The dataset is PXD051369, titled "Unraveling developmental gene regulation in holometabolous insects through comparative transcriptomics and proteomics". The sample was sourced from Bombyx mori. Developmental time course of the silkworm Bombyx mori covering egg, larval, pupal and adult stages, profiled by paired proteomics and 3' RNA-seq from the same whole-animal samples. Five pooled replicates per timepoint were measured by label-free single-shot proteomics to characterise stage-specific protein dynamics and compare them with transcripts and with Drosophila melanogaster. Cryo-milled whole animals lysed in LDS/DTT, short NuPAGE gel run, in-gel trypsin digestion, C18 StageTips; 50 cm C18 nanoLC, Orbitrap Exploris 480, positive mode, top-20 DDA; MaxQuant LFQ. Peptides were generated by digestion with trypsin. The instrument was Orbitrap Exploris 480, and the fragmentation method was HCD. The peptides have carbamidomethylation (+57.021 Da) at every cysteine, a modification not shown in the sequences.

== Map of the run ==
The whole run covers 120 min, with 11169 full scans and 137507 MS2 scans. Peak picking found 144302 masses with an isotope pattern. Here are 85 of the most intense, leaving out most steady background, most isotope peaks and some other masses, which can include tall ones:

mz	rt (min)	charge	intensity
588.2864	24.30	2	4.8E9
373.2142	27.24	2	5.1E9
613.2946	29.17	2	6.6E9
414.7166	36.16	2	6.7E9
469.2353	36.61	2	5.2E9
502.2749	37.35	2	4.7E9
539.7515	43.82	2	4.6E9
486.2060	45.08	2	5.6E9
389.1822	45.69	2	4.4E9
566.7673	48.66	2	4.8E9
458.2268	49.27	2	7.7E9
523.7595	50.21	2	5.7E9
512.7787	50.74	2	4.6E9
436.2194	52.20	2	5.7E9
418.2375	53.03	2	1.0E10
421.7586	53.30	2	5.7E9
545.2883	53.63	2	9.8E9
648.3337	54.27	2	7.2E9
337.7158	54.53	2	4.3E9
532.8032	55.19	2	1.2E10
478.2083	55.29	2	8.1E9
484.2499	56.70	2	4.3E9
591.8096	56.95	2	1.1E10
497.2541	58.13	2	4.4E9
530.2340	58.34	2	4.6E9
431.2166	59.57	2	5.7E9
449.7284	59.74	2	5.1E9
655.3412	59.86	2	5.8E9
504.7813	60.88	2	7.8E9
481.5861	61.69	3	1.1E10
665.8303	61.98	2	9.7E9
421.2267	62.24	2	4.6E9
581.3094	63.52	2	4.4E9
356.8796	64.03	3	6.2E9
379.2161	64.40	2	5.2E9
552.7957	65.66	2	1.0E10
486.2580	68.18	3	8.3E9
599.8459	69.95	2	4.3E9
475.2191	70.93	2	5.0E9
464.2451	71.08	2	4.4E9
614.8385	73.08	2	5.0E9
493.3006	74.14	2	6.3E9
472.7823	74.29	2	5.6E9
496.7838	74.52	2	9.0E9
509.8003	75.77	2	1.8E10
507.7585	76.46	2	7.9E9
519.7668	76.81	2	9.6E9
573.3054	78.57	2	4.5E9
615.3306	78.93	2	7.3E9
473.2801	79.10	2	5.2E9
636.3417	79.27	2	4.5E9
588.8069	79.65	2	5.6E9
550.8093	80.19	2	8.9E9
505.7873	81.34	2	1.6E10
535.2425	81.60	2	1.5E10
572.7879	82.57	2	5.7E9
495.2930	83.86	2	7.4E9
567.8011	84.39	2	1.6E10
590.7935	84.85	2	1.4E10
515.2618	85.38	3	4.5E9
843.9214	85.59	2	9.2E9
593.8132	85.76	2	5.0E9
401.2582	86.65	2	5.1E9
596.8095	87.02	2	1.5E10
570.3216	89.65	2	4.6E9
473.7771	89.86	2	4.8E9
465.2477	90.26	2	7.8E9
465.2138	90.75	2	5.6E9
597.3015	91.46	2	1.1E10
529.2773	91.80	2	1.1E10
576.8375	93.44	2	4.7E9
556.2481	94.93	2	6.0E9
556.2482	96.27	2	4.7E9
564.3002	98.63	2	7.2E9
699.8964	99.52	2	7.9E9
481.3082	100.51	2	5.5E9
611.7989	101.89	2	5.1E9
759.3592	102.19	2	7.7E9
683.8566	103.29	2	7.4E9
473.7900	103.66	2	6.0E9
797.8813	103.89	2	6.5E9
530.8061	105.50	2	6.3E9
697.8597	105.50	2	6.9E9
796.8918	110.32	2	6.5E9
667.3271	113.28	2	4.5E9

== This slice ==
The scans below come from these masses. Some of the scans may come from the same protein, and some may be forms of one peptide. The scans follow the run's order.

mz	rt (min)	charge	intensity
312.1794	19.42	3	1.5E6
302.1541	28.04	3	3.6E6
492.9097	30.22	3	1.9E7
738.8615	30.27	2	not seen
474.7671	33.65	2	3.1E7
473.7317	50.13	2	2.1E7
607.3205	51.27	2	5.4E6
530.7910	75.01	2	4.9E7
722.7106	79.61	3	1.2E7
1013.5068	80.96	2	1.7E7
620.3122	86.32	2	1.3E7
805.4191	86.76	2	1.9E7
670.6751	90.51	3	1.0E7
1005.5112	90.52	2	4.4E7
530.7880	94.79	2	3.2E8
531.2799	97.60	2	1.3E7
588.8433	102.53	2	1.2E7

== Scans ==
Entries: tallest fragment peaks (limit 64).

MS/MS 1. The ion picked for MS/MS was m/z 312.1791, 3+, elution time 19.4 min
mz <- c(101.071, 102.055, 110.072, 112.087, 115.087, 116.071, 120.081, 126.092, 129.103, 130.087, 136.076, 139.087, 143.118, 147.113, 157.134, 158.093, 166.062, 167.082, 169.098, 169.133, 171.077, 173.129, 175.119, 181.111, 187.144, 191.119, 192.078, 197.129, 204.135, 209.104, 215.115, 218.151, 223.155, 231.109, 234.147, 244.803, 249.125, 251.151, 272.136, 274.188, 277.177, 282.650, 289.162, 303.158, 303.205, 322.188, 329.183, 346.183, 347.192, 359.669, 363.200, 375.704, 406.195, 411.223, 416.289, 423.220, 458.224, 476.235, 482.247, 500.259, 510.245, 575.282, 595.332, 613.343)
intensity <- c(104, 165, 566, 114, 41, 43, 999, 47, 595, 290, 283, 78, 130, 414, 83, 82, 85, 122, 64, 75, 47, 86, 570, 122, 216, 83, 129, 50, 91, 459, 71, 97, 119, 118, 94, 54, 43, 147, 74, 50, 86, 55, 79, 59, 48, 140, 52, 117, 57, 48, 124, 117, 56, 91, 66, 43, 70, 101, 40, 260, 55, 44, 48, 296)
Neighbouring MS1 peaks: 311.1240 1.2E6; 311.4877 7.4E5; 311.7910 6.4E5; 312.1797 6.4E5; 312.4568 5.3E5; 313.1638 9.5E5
Candidate: LAHLHTSR
Posterior probability: 99%
Source protein: J domain-containing protein (A0A8R2C873)
Peaks accounted for: 175.119 is y1; 110.072 is Imm-H; 613.343 is y5; 500.259 is y4; 322.188 is b3; 363.200 is y3; 375.704 is y6^2; 112.087 is Imm-R-NH3; 411.223 is y7^2; 157.134 is a2; 158.093 is y1-NH3; 595.332 is y5-H2O; 482.247 is y4-H2O

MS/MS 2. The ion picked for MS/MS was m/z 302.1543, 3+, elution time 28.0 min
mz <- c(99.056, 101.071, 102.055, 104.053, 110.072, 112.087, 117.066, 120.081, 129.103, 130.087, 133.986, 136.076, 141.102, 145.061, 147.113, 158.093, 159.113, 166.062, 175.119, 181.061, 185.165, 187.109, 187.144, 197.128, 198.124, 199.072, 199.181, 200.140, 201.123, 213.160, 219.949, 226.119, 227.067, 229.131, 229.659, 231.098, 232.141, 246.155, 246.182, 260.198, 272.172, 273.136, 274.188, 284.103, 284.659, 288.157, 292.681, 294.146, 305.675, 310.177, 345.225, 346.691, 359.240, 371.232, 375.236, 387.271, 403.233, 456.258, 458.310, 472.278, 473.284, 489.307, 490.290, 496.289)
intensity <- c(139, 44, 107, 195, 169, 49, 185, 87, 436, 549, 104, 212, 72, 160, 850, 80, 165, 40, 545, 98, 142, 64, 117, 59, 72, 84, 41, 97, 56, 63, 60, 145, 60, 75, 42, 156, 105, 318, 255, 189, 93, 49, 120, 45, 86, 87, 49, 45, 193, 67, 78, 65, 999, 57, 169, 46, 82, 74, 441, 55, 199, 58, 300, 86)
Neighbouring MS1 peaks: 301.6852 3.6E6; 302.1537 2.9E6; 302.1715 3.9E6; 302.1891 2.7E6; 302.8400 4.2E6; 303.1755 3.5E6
Candidate: MYHQLGR
Posterior probability: 90%
Source protein: Uncharacterized protein (101744608, A0A8R1WJX9)
Peaks accounted for: 175.119 is y1; 136.076 is Imm-Y; 473.284 is y4; 104.053 is Imm-M; 305.675 is y5^2; 110.072 is Imm-H; 232.141 is y2; 158.093 is y1-NH3; 345.225 is y3; 456.258 is y4-NH3; 112.087 is Imm-R-NH3; 101.071 is Imm-Q

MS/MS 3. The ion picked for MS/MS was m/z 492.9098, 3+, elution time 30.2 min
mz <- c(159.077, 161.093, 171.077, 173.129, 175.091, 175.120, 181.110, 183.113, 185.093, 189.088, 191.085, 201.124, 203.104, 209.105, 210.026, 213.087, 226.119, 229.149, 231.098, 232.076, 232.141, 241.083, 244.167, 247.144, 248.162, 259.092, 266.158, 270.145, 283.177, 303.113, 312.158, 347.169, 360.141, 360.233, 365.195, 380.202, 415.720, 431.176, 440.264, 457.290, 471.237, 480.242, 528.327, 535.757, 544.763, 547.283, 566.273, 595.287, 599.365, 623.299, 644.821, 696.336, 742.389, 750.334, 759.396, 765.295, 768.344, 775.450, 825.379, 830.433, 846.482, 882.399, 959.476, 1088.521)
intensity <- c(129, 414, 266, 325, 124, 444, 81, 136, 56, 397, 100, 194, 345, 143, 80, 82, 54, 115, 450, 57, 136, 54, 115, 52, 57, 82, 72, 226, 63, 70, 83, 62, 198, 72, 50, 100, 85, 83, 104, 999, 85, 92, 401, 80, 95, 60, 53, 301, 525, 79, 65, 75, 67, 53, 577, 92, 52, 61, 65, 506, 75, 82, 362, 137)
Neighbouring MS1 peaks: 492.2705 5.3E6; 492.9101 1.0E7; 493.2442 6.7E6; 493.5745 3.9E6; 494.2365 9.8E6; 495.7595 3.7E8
Candidate: STVTEEACAAPGKR
Posterior probability: 99%
Source protein: Uncharacterized protein (101744608, A0A8R1WJX9)
Peaks accounted for: 457.290 is y4; 759.396 is y7; 599.365 is y6; 830.433 is y8; 231.098 is int TE; 175.120 is y1; 161.093 is a2; 528.327 is y5; 189.088 is b2; 959.476 is y9; 203.104 is int TE-CO; 173.129 is int TV-CO; 595.287 is y11^2; 171.077 is b2-H2O; 270.145 is b3-H2O; 360.141 is int TEE; 201.124 is int TV; 1088.521 is y10; 183.113 is int TV-H2O; 229.149 is y4^2; 440.264 is y4-NH3; 380.202 is y7^2; 544.763 is y10^2; 480.242 is y9^2; 471.237 is y9-H2O^2; 415.720 is y8^2; 431.176 is int TEEA; 213.087 is int TE-H2O; 259.092 is int EE; 535.757 is y10-H2O^2; 360.233 is y3; 303.113 is int ACA; 644.821 is y12^2; 283.177 is int PGK; 232.076 is int AC; 241.083 is int EE-H2O; 226.119 is int APG

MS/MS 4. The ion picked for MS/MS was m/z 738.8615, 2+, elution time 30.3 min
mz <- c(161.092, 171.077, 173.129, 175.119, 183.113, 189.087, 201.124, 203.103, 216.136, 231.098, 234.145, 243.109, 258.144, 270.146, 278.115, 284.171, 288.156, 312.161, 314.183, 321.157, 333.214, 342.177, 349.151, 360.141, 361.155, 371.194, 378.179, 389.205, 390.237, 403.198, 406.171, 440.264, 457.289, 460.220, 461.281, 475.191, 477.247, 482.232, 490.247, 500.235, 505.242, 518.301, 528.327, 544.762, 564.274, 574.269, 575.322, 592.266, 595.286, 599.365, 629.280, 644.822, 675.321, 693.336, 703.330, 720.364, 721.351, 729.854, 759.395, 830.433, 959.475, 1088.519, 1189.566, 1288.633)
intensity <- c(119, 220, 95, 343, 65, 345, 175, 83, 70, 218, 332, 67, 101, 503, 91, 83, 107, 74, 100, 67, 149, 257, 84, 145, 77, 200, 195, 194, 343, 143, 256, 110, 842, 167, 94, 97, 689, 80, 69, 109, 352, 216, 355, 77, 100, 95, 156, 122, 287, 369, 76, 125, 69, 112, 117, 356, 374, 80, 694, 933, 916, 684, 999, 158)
The same neutral mass as scan 3, in a different charge state and at about the same time. The peaks in common include scan 3's y6, y7, y8, y9, y10, y10^2, y11^2 and y12^2.
Candidate: STVTEEACAAPGKR
Posterior probability: 99%
Source protein: Uncharacterized protein (101744608, A0A8R1WJX9)
Peaks accounted for: 1189.566 is y11; 830.433 is y8; 959.475 is y9; 457.289 is y4; 759.395 is y7; 1088.519 is y10; 270.146 is b3-H2O; 599.365 is y6; 528.327 is y5; 189.087 is b2; 175.119 is y1; 595.286 is y11^2; 171.077 is b2-H2O; 231.098 is int TE; 371.194 is b4-H2O; 389.205 is b4; 201.124 is int TV; 1288.633 is y12; 360.141 is int TEE; 644.822 is y12^2; 161.092 is a2; 440.264 is y4-NH3; 500.235 is b5-H2O; 288.156 is b3; 173.129 is int TV-CO; 203.103 is int TE-CO; 729.854 is parent-H2O^2; 544.762 is y10^2; 629.280 is b6-H2O; 183.113 is int TV-H2O

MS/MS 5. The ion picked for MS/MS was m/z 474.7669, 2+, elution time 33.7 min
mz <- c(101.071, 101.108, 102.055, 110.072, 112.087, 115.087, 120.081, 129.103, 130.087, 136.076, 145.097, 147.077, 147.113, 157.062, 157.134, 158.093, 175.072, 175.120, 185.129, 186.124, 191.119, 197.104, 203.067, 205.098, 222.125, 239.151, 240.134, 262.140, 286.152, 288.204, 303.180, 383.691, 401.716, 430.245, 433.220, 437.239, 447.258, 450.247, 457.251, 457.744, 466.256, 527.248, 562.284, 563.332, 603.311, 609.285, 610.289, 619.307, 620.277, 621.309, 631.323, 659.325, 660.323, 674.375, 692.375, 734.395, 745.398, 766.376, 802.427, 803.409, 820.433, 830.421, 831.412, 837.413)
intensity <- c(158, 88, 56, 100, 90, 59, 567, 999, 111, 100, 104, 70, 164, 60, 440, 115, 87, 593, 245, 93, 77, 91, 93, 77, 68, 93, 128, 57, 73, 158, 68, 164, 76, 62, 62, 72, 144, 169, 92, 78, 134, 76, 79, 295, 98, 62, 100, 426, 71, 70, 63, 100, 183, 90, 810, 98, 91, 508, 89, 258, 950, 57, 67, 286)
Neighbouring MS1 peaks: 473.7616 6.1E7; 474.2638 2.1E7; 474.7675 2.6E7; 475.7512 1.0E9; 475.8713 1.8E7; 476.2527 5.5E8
Candidate: KQELFQR
Posterior probability: 99%
Source protein: Uncharacterized protein (101744608, A0A8R1WJX9)
Peaks accounted for: 820.433 is y6; 692.375 is y5; 175.120 is y1; 120.081 is Imm-F; 563.332 is y4; 803.409 is y6-NH3; 450.247 is y3; 101.071 is Imm-Q; 466.256 is parent-NH3^2; 240.134 is b2-NH3; 158.093 is y1-NH3; 239.151 is b2-H2O; 112.087 is Imm-R-NH3; 802.427 is y6-H2O; 101.108 is a1; 401.716 is y6-H2O^2; 286.152 is y2-NH3; 303.180 is y2; 433.220 is y3-NH3; 102.055 is Imm-E
Likely interfering peptide: LAFGDGKDK (2+), giving 147.113 is y1; 185.129 is b2; 262.140 is y2; 447.258 is y4; 562.284 is y5; 619.307 is y6; 766.376 is y7; 837.413 is y8

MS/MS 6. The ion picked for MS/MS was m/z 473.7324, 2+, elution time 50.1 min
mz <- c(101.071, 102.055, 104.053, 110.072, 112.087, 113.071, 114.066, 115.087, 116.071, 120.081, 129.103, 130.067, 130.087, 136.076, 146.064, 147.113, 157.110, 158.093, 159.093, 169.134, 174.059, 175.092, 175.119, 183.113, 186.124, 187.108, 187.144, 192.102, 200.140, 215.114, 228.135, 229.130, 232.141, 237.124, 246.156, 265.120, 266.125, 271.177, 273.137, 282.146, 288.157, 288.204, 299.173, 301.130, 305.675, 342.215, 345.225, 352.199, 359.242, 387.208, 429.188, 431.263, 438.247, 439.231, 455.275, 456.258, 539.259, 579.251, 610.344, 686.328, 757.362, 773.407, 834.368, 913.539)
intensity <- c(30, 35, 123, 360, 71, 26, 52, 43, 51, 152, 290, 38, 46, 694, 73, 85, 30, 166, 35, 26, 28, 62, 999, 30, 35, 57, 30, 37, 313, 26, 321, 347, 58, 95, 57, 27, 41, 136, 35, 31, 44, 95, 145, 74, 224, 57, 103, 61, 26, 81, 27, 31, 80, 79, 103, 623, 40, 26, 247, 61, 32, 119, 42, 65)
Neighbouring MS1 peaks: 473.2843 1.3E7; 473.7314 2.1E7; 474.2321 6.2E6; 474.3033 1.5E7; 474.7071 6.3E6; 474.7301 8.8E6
Compared with scan 2, the neutral mass is about 42.01 Da heavier. Shared peaks include scan 2's y1, y2, y3 and y5^2.
Candidate: (+42.01)-MYHQLGR
Posterior probability: 70%
Lower-ranked matches: something unlisted 30%
Source protein: Uncharacterized protein (101744608, A0A8R1WJX9), if the peptide is right
Peaks accounted for: 175.119 is y1; 136.076 is Imm-Y; 456.258 is y4-NH3; 110.072 is Imm-H; 610.344 is y5; 305.675 is y5^2; 158.093 is y1-NH3; 299.173 is int QLG; 104.053 is Imm-M; 773.407 is y6; 345.225 is y3; 455.275 is y4-H2O; 387.208 is y6^2; 301.130 is int YH; 146.064 is a1; 112.087 is Imm-R-NH3; 232.141 is y2; 266.125 is int HQ; 273.137 is int YH-CO; 157.110 is y1-H2O; 101.071 is Imm-Q; 174.059 is b1; 429.188 is int YHQ; 215.114 is y2-NH3

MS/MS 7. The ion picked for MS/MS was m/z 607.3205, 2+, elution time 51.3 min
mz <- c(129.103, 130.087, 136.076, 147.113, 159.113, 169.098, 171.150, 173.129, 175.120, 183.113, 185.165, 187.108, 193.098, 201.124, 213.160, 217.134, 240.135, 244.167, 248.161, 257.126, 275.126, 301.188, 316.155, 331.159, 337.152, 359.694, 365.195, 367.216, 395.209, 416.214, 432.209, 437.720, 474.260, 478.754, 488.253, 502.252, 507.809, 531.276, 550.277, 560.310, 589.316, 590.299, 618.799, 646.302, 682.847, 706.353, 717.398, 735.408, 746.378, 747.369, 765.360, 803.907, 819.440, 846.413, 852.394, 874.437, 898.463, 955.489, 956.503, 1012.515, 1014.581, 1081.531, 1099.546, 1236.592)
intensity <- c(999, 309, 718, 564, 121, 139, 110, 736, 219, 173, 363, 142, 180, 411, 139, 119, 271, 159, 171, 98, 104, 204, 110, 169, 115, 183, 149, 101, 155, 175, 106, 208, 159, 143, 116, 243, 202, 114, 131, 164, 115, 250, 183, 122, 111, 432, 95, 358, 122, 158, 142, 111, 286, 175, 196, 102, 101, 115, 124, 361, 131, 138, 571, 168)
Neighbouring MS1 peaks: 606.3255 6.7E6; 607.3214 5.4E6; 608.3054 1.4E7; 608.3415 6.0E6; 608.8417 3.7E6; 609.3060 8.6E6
Candidate: VSAHIGEFTPR
Posterior probability: 90%
Source protein: J domain-containing protein (A0A8R2C873)
Peaks accounted for: 706.353 is y6; 819.440 is y7; 240.135 is b3-H2O; 175.120 is y1; 395.209 is b4; 478.754 is y8^2; 187.108 is b2; 169.098 is b2-H2O; 956.503 is y8; 159.113 is a2

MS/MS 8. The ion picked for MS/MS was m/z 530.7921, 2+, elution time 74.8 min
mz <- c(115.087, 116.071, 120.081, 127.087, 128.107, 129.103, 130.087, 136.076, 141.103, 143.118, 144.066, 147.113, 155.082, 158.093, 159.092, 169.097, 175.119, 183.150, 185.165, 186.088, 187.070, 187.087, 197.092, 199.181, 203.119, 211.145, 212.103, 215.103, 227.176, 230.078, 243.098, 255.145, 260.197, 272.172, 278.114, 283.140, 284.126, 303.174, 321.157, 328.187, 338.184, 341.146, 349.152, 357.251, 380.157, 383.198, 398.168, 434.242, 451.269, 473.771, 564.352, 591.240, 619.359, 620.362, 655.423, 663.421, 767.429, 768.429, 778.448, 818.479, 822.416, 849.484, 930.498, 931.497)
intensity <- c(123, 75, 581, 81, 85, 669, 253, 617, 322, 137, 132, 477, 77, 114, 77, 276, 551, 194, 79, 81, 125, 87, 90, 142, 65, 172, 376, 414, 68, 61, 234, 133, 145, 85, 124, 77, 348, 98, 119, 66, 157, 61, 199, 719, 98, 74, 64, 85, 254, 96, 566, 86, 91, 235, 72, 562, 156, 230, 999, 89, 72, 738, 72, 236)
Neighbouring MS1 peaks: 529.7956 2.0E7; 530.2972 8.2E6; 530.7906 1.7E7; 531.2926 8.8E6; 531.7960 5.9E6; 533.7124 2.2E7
Candidate: GGPADVILYR
Posterior probability: 99%
Source protein: Uncharacterized protein (101744608, A0A8R1WJX9)
Peaks accounted for: 778.448 is y6; 849.484 is y7; 136.076 is Imm-Y; 564.352 is y4; 663.421 is y5; 175.119 is y1; 212.103 is b3; 284.126 is int PAD; 451.269 is y3; 338.184 is y2; 255.145 is a4; 321.157 is y2-NH3; 158.093 is y1-NH3; 380.157 is b5-H2O; 473.771 is y8^2; 434.242 is y3-NH3; 283.140 is b4; 328.187 is int DVI; 398.168 is b5; 341.146 is int GPAD

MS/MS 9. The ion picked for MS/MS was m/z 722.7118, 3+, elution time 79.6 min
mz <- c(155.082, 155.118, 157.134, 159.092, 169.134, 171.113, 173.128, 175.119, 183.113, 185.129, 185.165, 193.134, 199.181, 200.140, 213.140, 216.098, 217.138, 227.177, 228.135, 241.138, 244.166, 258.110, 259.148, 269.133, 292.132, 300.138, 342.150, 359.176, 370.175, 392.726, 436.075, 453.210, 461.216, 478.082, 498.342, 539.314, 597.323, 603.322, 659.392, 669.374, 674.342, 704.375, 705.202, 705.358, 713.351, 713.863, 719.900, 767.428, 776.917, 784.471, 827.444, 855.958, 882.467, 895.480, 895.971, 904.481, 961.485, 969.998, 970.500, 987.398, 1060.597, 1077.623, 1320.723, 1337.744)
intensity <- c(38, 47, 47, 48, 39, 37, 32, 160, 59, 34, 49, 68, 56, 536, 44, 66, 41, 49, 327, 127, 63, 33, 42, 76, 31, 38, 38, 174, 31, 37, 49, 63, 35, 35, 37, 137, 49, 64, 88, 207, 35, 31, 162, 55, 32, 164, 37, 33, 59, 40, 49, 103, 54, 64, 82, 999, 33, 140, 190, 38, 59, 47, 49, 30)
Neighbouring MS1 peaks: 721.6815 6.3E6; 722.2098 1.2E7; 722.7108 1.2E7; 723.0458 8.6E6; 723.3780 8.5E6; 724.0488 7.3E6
Candidate: NLMPGTNTPYPPVPENIRR
Posterior probability: 99%
Source protein: Uncharacterized protein (101744608, A0A8R1WJX9)
Peaks accounted for: 904.481 is y16^2; 200.140 is a2; 228.135 is b2; 669.374 is y11^2; 970.500 is y17^2+i; 359.176 is b3; 175.119 is y1; 969.998 is y17^2; 539.314 is y9^2; 855.958 is y15^2; 895.971 is y16-NH3^2; 216.098 is int TN; 895.480 is y16-H2O^2; 603.322 is y16^3; 1060.597 is y9-NH3; 776.917 is y13^2; 827.444 is y14^2; 1320.723 is y11-NH3; 1077.623 is y9; 155.082 is int PG; 342.150 is b3-NH3; 392.726 is y6^2; 719.900 is y12^2; 961.485 is y17-NH3^2; 767.428 is y6-NH3; 370.175 is int PGTN; 1337.744 is y11

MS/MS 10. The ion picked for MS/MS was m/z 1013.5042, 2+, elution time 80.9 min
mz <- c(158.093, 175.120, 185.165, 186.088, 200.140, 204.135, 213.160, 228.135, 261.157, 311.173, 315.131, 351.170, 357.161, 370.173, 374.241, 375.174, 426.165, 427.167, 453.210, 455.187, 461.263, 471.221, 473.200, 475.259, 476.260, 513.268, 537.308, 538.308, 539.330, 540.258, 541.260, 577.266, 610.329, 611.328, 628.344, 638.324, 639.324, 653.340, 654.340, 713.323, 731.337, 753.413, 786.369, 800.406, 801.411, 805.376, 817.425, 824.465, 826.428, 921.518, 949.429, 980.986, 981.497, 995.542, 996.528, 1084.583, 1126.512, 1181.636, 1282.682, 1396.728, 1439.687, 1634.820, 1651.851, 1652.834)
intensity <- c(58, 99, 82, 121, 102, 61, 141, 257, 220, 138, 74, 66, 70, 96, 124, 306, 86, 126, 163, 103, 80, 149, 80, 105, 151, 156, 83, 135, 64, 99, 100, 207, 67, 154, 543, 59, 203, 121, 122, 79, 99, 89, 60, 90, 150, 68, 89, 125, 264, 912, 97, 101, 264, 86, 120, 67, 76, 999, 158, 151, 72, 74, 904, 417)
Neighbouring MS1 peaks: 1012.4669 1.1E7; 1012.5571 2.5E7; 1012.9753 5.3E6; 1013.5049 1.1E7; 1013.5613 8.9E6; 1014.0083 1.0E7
Candidate: NLM(+15.99)PGTNTPYPPVPENIR
Posterior probability: 99%
Source protein: Uncharacterized protein (101744608, A0A8R1WJX9)
Peaks accounted for: 1181.636 is y10; 921.518 is y8; 1651.851 is y15; 628.344 is y5; 375.174 is b3; 826.428 is y15^2; 228.135 is b2; 1282.682 is y11; 1396.728 is y12; 471.221 is int PGTNT; 311.173 is b3-CH4SO; 824.465 is y7; 200.140 is a2; 175.120 is y1; 370.173 is int PGTN; 817.425 is y15-H2O^2; 1634.820 is y15-NH3; 357.161 is b3-H2O; 610.329 is y5-H2O; 1084.583 is y9; 158.093 is y1-NH3

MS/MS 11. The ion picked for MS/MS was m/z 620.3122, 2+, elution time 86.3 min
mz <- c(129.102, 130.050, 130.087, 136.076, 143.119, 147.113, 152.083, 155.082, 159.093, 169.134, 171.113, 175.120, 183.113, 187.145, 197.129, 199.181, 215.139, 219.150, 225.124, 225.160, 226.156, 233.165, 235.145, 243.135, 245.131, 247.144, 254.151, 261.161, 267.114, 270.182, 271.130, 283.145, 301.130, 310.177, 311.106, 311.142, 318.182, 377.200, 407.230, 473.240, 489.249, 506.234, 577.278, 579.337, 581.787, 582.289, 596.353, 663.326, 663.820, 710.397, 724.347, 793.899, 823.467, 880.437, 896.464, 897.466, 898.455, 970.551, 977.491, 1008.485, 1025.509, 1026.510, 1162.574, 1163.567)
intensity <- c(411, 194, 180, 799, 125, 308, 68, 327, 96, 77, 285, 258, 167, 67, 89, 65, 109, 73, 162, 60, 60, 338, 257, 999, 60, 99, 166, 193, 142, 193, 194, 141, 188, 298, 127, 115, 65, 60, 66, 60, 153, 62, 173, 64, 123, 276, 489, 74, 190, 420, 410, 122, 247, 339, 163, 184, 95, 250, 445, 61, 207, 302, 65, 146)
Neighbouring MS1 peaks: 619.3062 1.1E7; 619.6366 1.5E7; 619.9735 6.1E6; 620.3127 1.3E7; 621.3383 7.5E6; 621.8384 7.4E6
Candidate: YVPGVFAEAMR
Posterior probability: 95%
Source protein: J domain-containing protein (A0A8R2C873)
Peaks accounted for: 136.076 is Imm-Y; 977.491 is y9; 724.347 is y6; 880.437 is y8; 175.120 is y1; 235.145 is a2; 577.278 is y5; 254.151 is int VPG; 489.249 is y9^2; 318.182 is int VFA; 245.131 is b2-H2O; 377.200 is y3

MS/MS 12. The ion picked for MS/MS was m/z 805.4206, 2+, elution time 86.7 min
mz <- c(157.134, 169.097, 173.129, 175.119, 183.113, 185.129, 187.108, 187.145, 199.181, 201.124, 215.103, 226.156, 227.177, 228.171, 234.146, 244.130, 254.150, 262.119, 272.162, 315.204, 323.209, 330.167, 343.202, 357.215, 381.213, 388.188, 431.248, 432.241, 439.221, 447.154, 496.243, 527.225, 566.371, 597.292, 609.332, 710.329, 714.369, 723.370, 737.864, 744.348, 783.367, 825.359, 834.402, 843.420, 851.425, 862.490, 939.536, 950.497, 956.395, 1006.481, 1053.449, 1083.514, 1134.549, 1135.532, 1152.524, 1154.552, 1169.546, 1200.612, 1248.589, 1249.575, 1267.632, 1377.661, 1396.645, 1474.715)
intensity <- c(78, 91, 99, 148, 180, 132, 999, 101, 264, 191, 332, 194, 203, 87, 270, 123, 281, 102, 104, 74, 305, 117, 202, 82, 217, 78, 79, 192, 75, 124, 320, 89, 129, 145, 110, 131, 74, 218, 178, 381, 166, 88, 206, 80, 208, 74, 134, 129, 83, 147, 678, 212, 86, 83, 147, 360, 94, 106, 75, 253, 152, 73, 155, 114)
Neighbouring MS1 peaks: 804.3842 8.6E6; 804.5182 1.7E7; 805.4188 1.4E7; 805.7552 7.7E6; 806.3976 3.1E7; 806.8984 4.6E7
Candidate: VTAAIASNVWSAYEK
Posterior probability: 90%
Source protein: Ragulator complex protein LAMTOR2 homolog (693106, Q2F5P9)
Peaks accounted for: 1154.552 is y10; 254.150 is b3-H2O; 1083.514 is y9; 343.202 is b4; 201.124 is b2; 183.113 is b2-H2O; 783.367 is y6; 1267.632 is y11; 597.292 is y5; 272.162 is b3; 173.129 is a2; 439.221 is y3; 315.204 is a4
Likely interfering peptide: TIDLYYVPGSAPCR (2+), giving 175.119 is y1; 330.167 is b3; 744.348 is y7; 843.420 is y8; 1006.481 is y9; 1169.546 is y10

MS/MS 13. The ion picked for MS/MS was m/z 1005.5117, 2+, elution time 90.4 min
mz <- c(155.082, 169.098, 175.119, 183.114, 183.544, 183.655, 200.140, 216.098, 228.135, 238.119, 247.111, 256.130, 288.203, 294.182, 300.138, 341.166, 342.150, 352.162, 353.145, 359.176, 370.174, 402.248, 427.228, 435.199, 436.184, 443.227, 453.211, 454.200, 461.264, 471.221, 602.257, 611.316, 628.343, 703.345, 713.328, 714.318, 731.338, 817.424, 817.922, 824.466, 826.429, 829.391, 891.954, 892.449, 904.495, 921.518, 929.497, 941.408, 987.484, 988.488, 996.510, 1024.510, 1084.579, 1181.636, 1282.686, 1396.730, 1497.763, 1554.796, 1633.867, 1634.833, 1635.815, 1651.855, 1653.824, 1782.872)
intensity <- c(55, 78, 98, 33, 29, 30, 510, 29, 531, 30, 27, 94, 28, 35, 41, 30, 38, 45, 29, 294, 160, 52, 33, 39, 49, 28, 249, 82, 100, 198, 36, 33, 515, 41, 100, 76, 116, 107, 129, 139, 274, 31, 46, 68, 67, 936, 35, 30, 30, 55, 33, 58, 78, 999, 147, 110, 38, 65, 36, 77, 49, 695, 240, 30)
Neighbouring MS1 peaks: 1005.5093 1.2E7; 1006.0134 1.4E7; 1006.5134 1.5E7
Against scan 10, the neutral mass is about 15.98 Da lighter. Recurring here: scan 10's y7, y8, y9, y10, y11, y12, y15 and y15^2.
Candidate: NLMPGTNTPYPPVPENIR
Posterior probability: 99%
Source protein: Uncharacterized protein (101744608, A0A8R1WJX9)
Peaks accounted for: 1181.636 is y10; 921.518 is y8; 1651.855 is y15; 228.135 is b2; 628.343 is y5; 200.140 is a2; 359.176 is b3; 826.429 is y15^2; 471.221 is int PGTNT; 370.174 is int PGTN; 1282.686 is y11; 824.466 is y7; 817.922 is y15-NH3^2; 1396.730 is y12; 817.424 is y15-H2O^2; 175.119 is y1; 256.130 is int PGT; 1084.579 is y9; 1634.833 is y15-NH3; 892.449 is y16^2+i; 904.495 is y8-NH3; 1554.796 is y14; 155.082 is int PG; 402.248 is y3; 891.954 is y16^2; 1497.763 is y13; 342.150 is b3-NH3; 294.182 is int PPV; 611.316 is y5-NH3; 996.510 is parent-H2O^2; 829.391 is b8; 341.166 is b3-H2O; 238.119 is int PGT-H2O; 216.098 is int TN; 288.203 is y2

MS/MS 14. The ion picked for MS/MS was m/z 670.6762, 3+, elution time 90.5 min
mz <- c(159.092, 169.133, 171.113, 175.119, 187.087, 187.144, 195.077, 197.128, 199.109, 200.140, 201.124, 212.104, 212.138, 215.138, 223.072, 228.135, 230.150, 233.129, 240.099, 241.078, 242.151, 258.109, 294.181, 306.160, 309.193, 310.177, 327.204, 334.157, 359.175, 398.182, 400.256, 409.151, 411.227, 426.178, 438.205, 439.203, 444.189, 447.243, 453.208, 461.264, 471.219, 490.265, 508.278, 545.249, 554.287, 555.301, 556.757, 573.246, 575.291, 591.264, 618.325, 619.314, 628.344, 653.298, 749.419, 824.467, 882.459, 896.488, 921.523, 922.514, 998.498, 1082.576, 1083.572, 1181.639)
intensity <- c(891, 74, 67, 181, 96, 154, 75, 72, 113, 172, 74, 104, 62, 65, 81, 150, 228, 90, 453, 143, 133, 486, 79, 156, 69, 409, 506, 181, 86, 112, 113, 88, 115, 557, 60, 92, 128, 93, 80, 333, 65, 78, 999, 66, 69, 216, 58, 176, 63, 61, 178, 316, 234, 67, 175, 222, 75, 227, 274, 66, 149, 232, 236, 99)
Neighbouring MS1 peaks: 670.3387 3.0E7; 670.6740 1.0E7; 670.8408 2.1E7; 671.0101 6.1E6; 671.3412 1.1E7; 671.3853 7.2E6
Same neutral mass as scan 13, in a different charge state and at about the same time. Shared peaks include scan 13's b2, b3, y1, y5, y7, y8 and y10.
Candidate: NLMPGTNTPYPPVPENIR
Posterior probability: 90%
Source protein: Uncharacterized protein (101744608, A0A8R1WJX9)
Peaks accounted for: 461.264 is y8^2; 921.523 is y8; 628.344 is y5; 824.467 is y7; 175.119 is y1; 200.140 is a2; 306.160 is y5-NH3^2; 228.135 is b2; 1181.639 is y10; 439.203 is b4-NH3; 359.175 is b3

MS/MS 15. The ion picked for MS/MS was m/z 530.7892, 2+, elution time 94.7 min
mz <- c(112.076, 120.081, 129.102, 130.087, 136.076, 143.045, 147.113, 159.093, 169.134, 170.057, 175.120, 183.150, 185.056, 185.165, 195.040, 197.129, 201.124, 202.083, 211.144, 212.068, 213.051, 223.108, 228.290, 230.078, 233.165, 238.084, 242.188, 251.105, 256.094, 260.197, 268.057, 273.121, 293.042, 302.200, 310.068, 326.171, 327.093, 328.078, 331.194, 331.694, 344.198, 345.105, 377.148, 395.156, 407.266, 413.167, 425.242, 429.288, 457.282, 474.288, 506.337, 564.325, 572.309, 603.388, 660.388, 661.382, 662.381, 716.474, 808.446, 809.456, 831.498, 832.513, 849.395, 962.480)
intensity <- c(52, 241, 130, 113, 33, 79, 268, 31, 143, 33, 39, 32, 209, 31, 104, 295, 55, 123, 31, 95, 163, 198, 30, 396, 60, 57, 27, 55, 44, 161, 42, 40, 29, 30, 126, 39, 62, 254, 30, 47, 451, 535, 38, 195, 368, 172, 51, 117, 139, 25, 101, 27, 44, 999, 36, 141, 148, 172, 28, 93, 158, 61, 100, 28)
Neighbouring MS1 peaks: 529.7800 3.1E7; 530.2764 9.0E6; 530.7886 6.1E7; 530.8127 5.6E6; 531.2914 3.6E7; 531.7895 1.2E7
Candidate: DNDLPVFLK
Posterior probability: 99%
Source protein: Uncharacterized protein (101744608, A0A8R1WJX9)
Peaks accounted for: 603.388 is y5; 345.105 is b3; 344.198 is int PVF; 230.078 is b2; 407.266 is y3; 197.129 is int PV; 147.113 is y1; 328.078 is b3-NH3; 120.081 is Imm-F; 716.474 is y6; 213.051 is b2-NH3; 260.197 is y2; 831.498 is y7; 169.134 is int PV-CO; 457.282 is int LPVF; 129.102 is y1-H2O; 202.083 is a2; 130.087 is y1-NH3; 506.337 is y4; 212.068 is b2-H2O; 327.093 is b3-H2O; 425.242 is int DLPV; 326.171 is int DLP; 183.150 is int LP-CO; 211.144 is int LP; 302.200 is y5^2; 242.188 is y2-H2O

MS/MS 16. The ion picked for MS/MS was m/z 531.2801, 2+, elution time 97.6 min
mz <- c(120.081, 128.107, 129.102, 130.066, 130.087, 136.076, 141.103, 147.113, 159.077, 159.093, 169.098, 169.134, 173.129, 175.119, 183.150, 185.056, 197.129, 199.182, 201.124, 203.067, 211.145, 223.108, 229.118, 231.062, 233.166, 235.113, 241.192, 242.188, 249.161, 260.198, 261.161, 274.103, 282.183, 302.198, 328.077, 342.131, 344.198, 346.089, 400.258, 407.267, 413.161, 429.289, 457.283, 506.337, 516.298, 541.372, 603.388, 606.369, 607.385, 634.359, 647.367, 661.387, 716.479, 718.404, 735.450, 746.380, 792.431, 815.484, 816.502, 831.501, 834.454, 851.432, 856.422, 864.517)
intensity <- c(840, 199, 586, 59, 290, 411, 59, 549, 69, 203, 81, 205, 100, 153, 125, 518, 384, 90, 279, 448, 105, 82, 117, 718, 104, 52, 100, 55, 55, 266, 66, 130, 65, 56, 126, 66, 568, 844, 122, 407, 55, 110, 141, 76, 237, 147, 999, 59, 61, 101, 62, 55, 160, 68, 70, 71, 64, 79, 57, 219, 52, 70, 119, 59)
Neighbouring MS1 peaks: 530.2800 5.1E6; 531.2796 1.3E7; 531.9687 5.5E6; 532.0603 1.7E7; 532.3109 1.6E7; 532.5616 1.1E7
Relative to scan 15, the neutral mass is about 0.98 Da heavier. The peaks in common include that scan's y1, y2, y3, y4, y5, y5^2, y6 and y7. Moved by the same mass: scan 15's b2 to 231.062, b3 to 346.089.
Candidate: DN(+0.98)DLPVFLK
Posterior probability: 98%
Source protein: Uncharacterized protein (101744608, A0A8R1WJX9)
Peaks accounted for: 603.388 is y5; 346.089 is b3; 120.081 is Imm-F; 231.062 is b2; 129.102 is y1-H2O; 344.198 is int PVF; 147.113 is y1; 203.067 is a2; 407.267 is y3; 197.129 is int PV; 130.087 is y1-NH3; 201.124 is int DL-CO; 260.198 is y2; 831.501 is y7; 169.134 is int PV-CO; 716.479 is y6; 457.283 is int LPVF; 328.077 is b3-H2O; 183.150 is int LP-CO; 229.118 is int DL; 211.145 is int LP; 233.166 is int FL-CO; 506.337 is y4; 261.161 is int FL; 302.198 is y5^2; 242.188 is y2-H2O

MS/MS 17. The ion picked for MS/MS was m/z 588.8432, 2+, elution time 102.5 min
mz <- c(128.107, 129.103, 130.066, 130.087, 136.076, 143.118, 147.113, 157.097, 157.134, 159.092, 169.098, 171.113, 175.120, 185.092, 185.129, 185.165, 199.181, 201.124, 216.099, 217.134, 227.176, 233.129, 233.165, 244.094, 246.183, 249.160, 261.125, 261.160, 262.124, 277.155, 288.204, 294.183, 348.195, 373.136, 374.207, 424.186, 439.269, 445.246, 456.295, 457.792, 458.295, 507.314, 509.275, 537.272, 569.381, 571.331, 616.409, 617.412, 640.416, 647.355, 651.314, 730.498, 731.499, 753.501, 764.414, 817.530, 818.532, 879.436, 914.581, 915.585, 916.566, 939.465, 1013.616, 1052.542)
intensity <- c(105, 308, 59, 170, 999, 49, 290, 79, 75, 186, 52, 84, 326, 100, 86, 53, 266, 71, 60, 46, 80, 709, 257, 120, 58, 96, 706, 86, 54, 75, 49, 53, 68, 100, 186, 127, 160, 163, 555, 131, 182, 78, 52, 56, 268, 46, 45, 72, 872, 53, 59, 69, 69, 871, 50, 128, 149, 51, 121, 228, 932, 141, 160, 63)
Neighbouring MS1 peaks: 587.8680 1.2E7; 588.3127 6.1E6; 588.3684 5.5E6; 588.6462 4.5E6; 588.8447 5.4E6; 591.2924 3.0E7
Candidate: YPYLAIPALR
Posterior probability: 99%
Source protein: J domain-containing protein (A0A8R2C873)
Peaks accounted for: 136.076 is Imm-Y; 916.566 is y8; 640.416 is y6; 753.501 is y7; 233.129 is a2; 261.125 is b2; 456.295 is y4; 175.120 is y1; 569.381 is y5; 374.207 is int PYL; 445.246 is int PYLA; 1013.616 is y9; 439.269 is y4-NH3; 424.186 is b3; 249.160 is int YL-CO; 185.129 is int LA; 507.314 is y9^2; 277.155 is int YL; 157.134 is int LA-CO; 348.195 is int YLA; 537.272 is b4; 169.098 is int PA; 509.275 is a4; 288.204 is y2

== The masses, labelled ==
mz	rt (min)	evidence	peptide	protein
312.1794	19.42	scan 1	LAHLHTSR	J domain-containing protein (A0A8R2C873)
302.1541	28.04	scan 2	MYHQLGR	Uncharacterized protein (A0A8R1WJX9)
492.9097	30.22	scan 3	STVTEEACAAPGKR	Uncharacterized protein (A0A8R1WJX9)
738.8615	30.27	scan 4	STVTEEACAAPGKR	Uncharacterized protein (A0A8R1WJX9)
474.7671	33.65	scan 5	KQELFQR	Uncharacterized protein (A0A8R1WJX9)
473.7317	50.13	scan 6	(+42.01)-MYHQLGR (uncertain)	Uncharacterized protein (A0A8R1WJX9), if the peptide is right
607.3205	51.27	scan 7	VSAHIGEFTPR	J domain-containing protein (A0A8R2C873)
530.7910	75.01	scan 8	GGPADVILYR	Uncharacterized protein (A0A8R1WJX9)
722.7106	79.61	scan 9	NLMPGTNTPYPPVPENIRR	Uncharacterized protein (A0A8R1WJX9)
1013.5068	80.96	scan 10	NLM(+15.99)PGTNTPYPPVPENIR	Uncharacterized protein (A0A8R1WJX9)
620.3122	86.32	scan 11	YVPGVFAEAMR	J domain-containing protein (A0A8R2C873)
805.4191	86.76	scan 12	VTAAIASNVWSAYEK	Ragulator complex protein LAMTOR2 homolog (Q2F5P9)
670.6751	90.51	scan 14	NLMPGTNTPYPPVPENIR	Uncharacterized protein (A0A8R1WJX9)
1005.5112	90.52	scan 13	NLMPGTNTPYPPVPENIR	Uncharacterized protein (A0A8R1WJX9)
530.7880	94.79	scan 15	DNDLPVFLK	Uncharacterized protein (A0A8R1WJX9)
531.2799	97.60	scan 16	DN(+0.98)DLPVFLK	Uncharacterized protein (A0A8R1WJX9)
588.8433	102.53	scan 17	YPYLAIPALR	J domain-containing protein (A0A8R2C873)

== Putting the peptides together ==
- Scans 1, 7, 11 and 17: 4 peptides of J domain-containing protein (A0A8R2C873). These scans cover residues 950-957, 1221-1231, 1240-1249 and 1880-1890 of its 2206 residues.
- Scans 2, 3, 4, 5, 8, 9, 10, 13, 14, 15 and 16: 7 peptides of Uncharacterized protein (101744608, A0A8R1WJX9). These scans cover residues 1-7 and 46-104 of its 130 residues. Scan 6 may belong here too.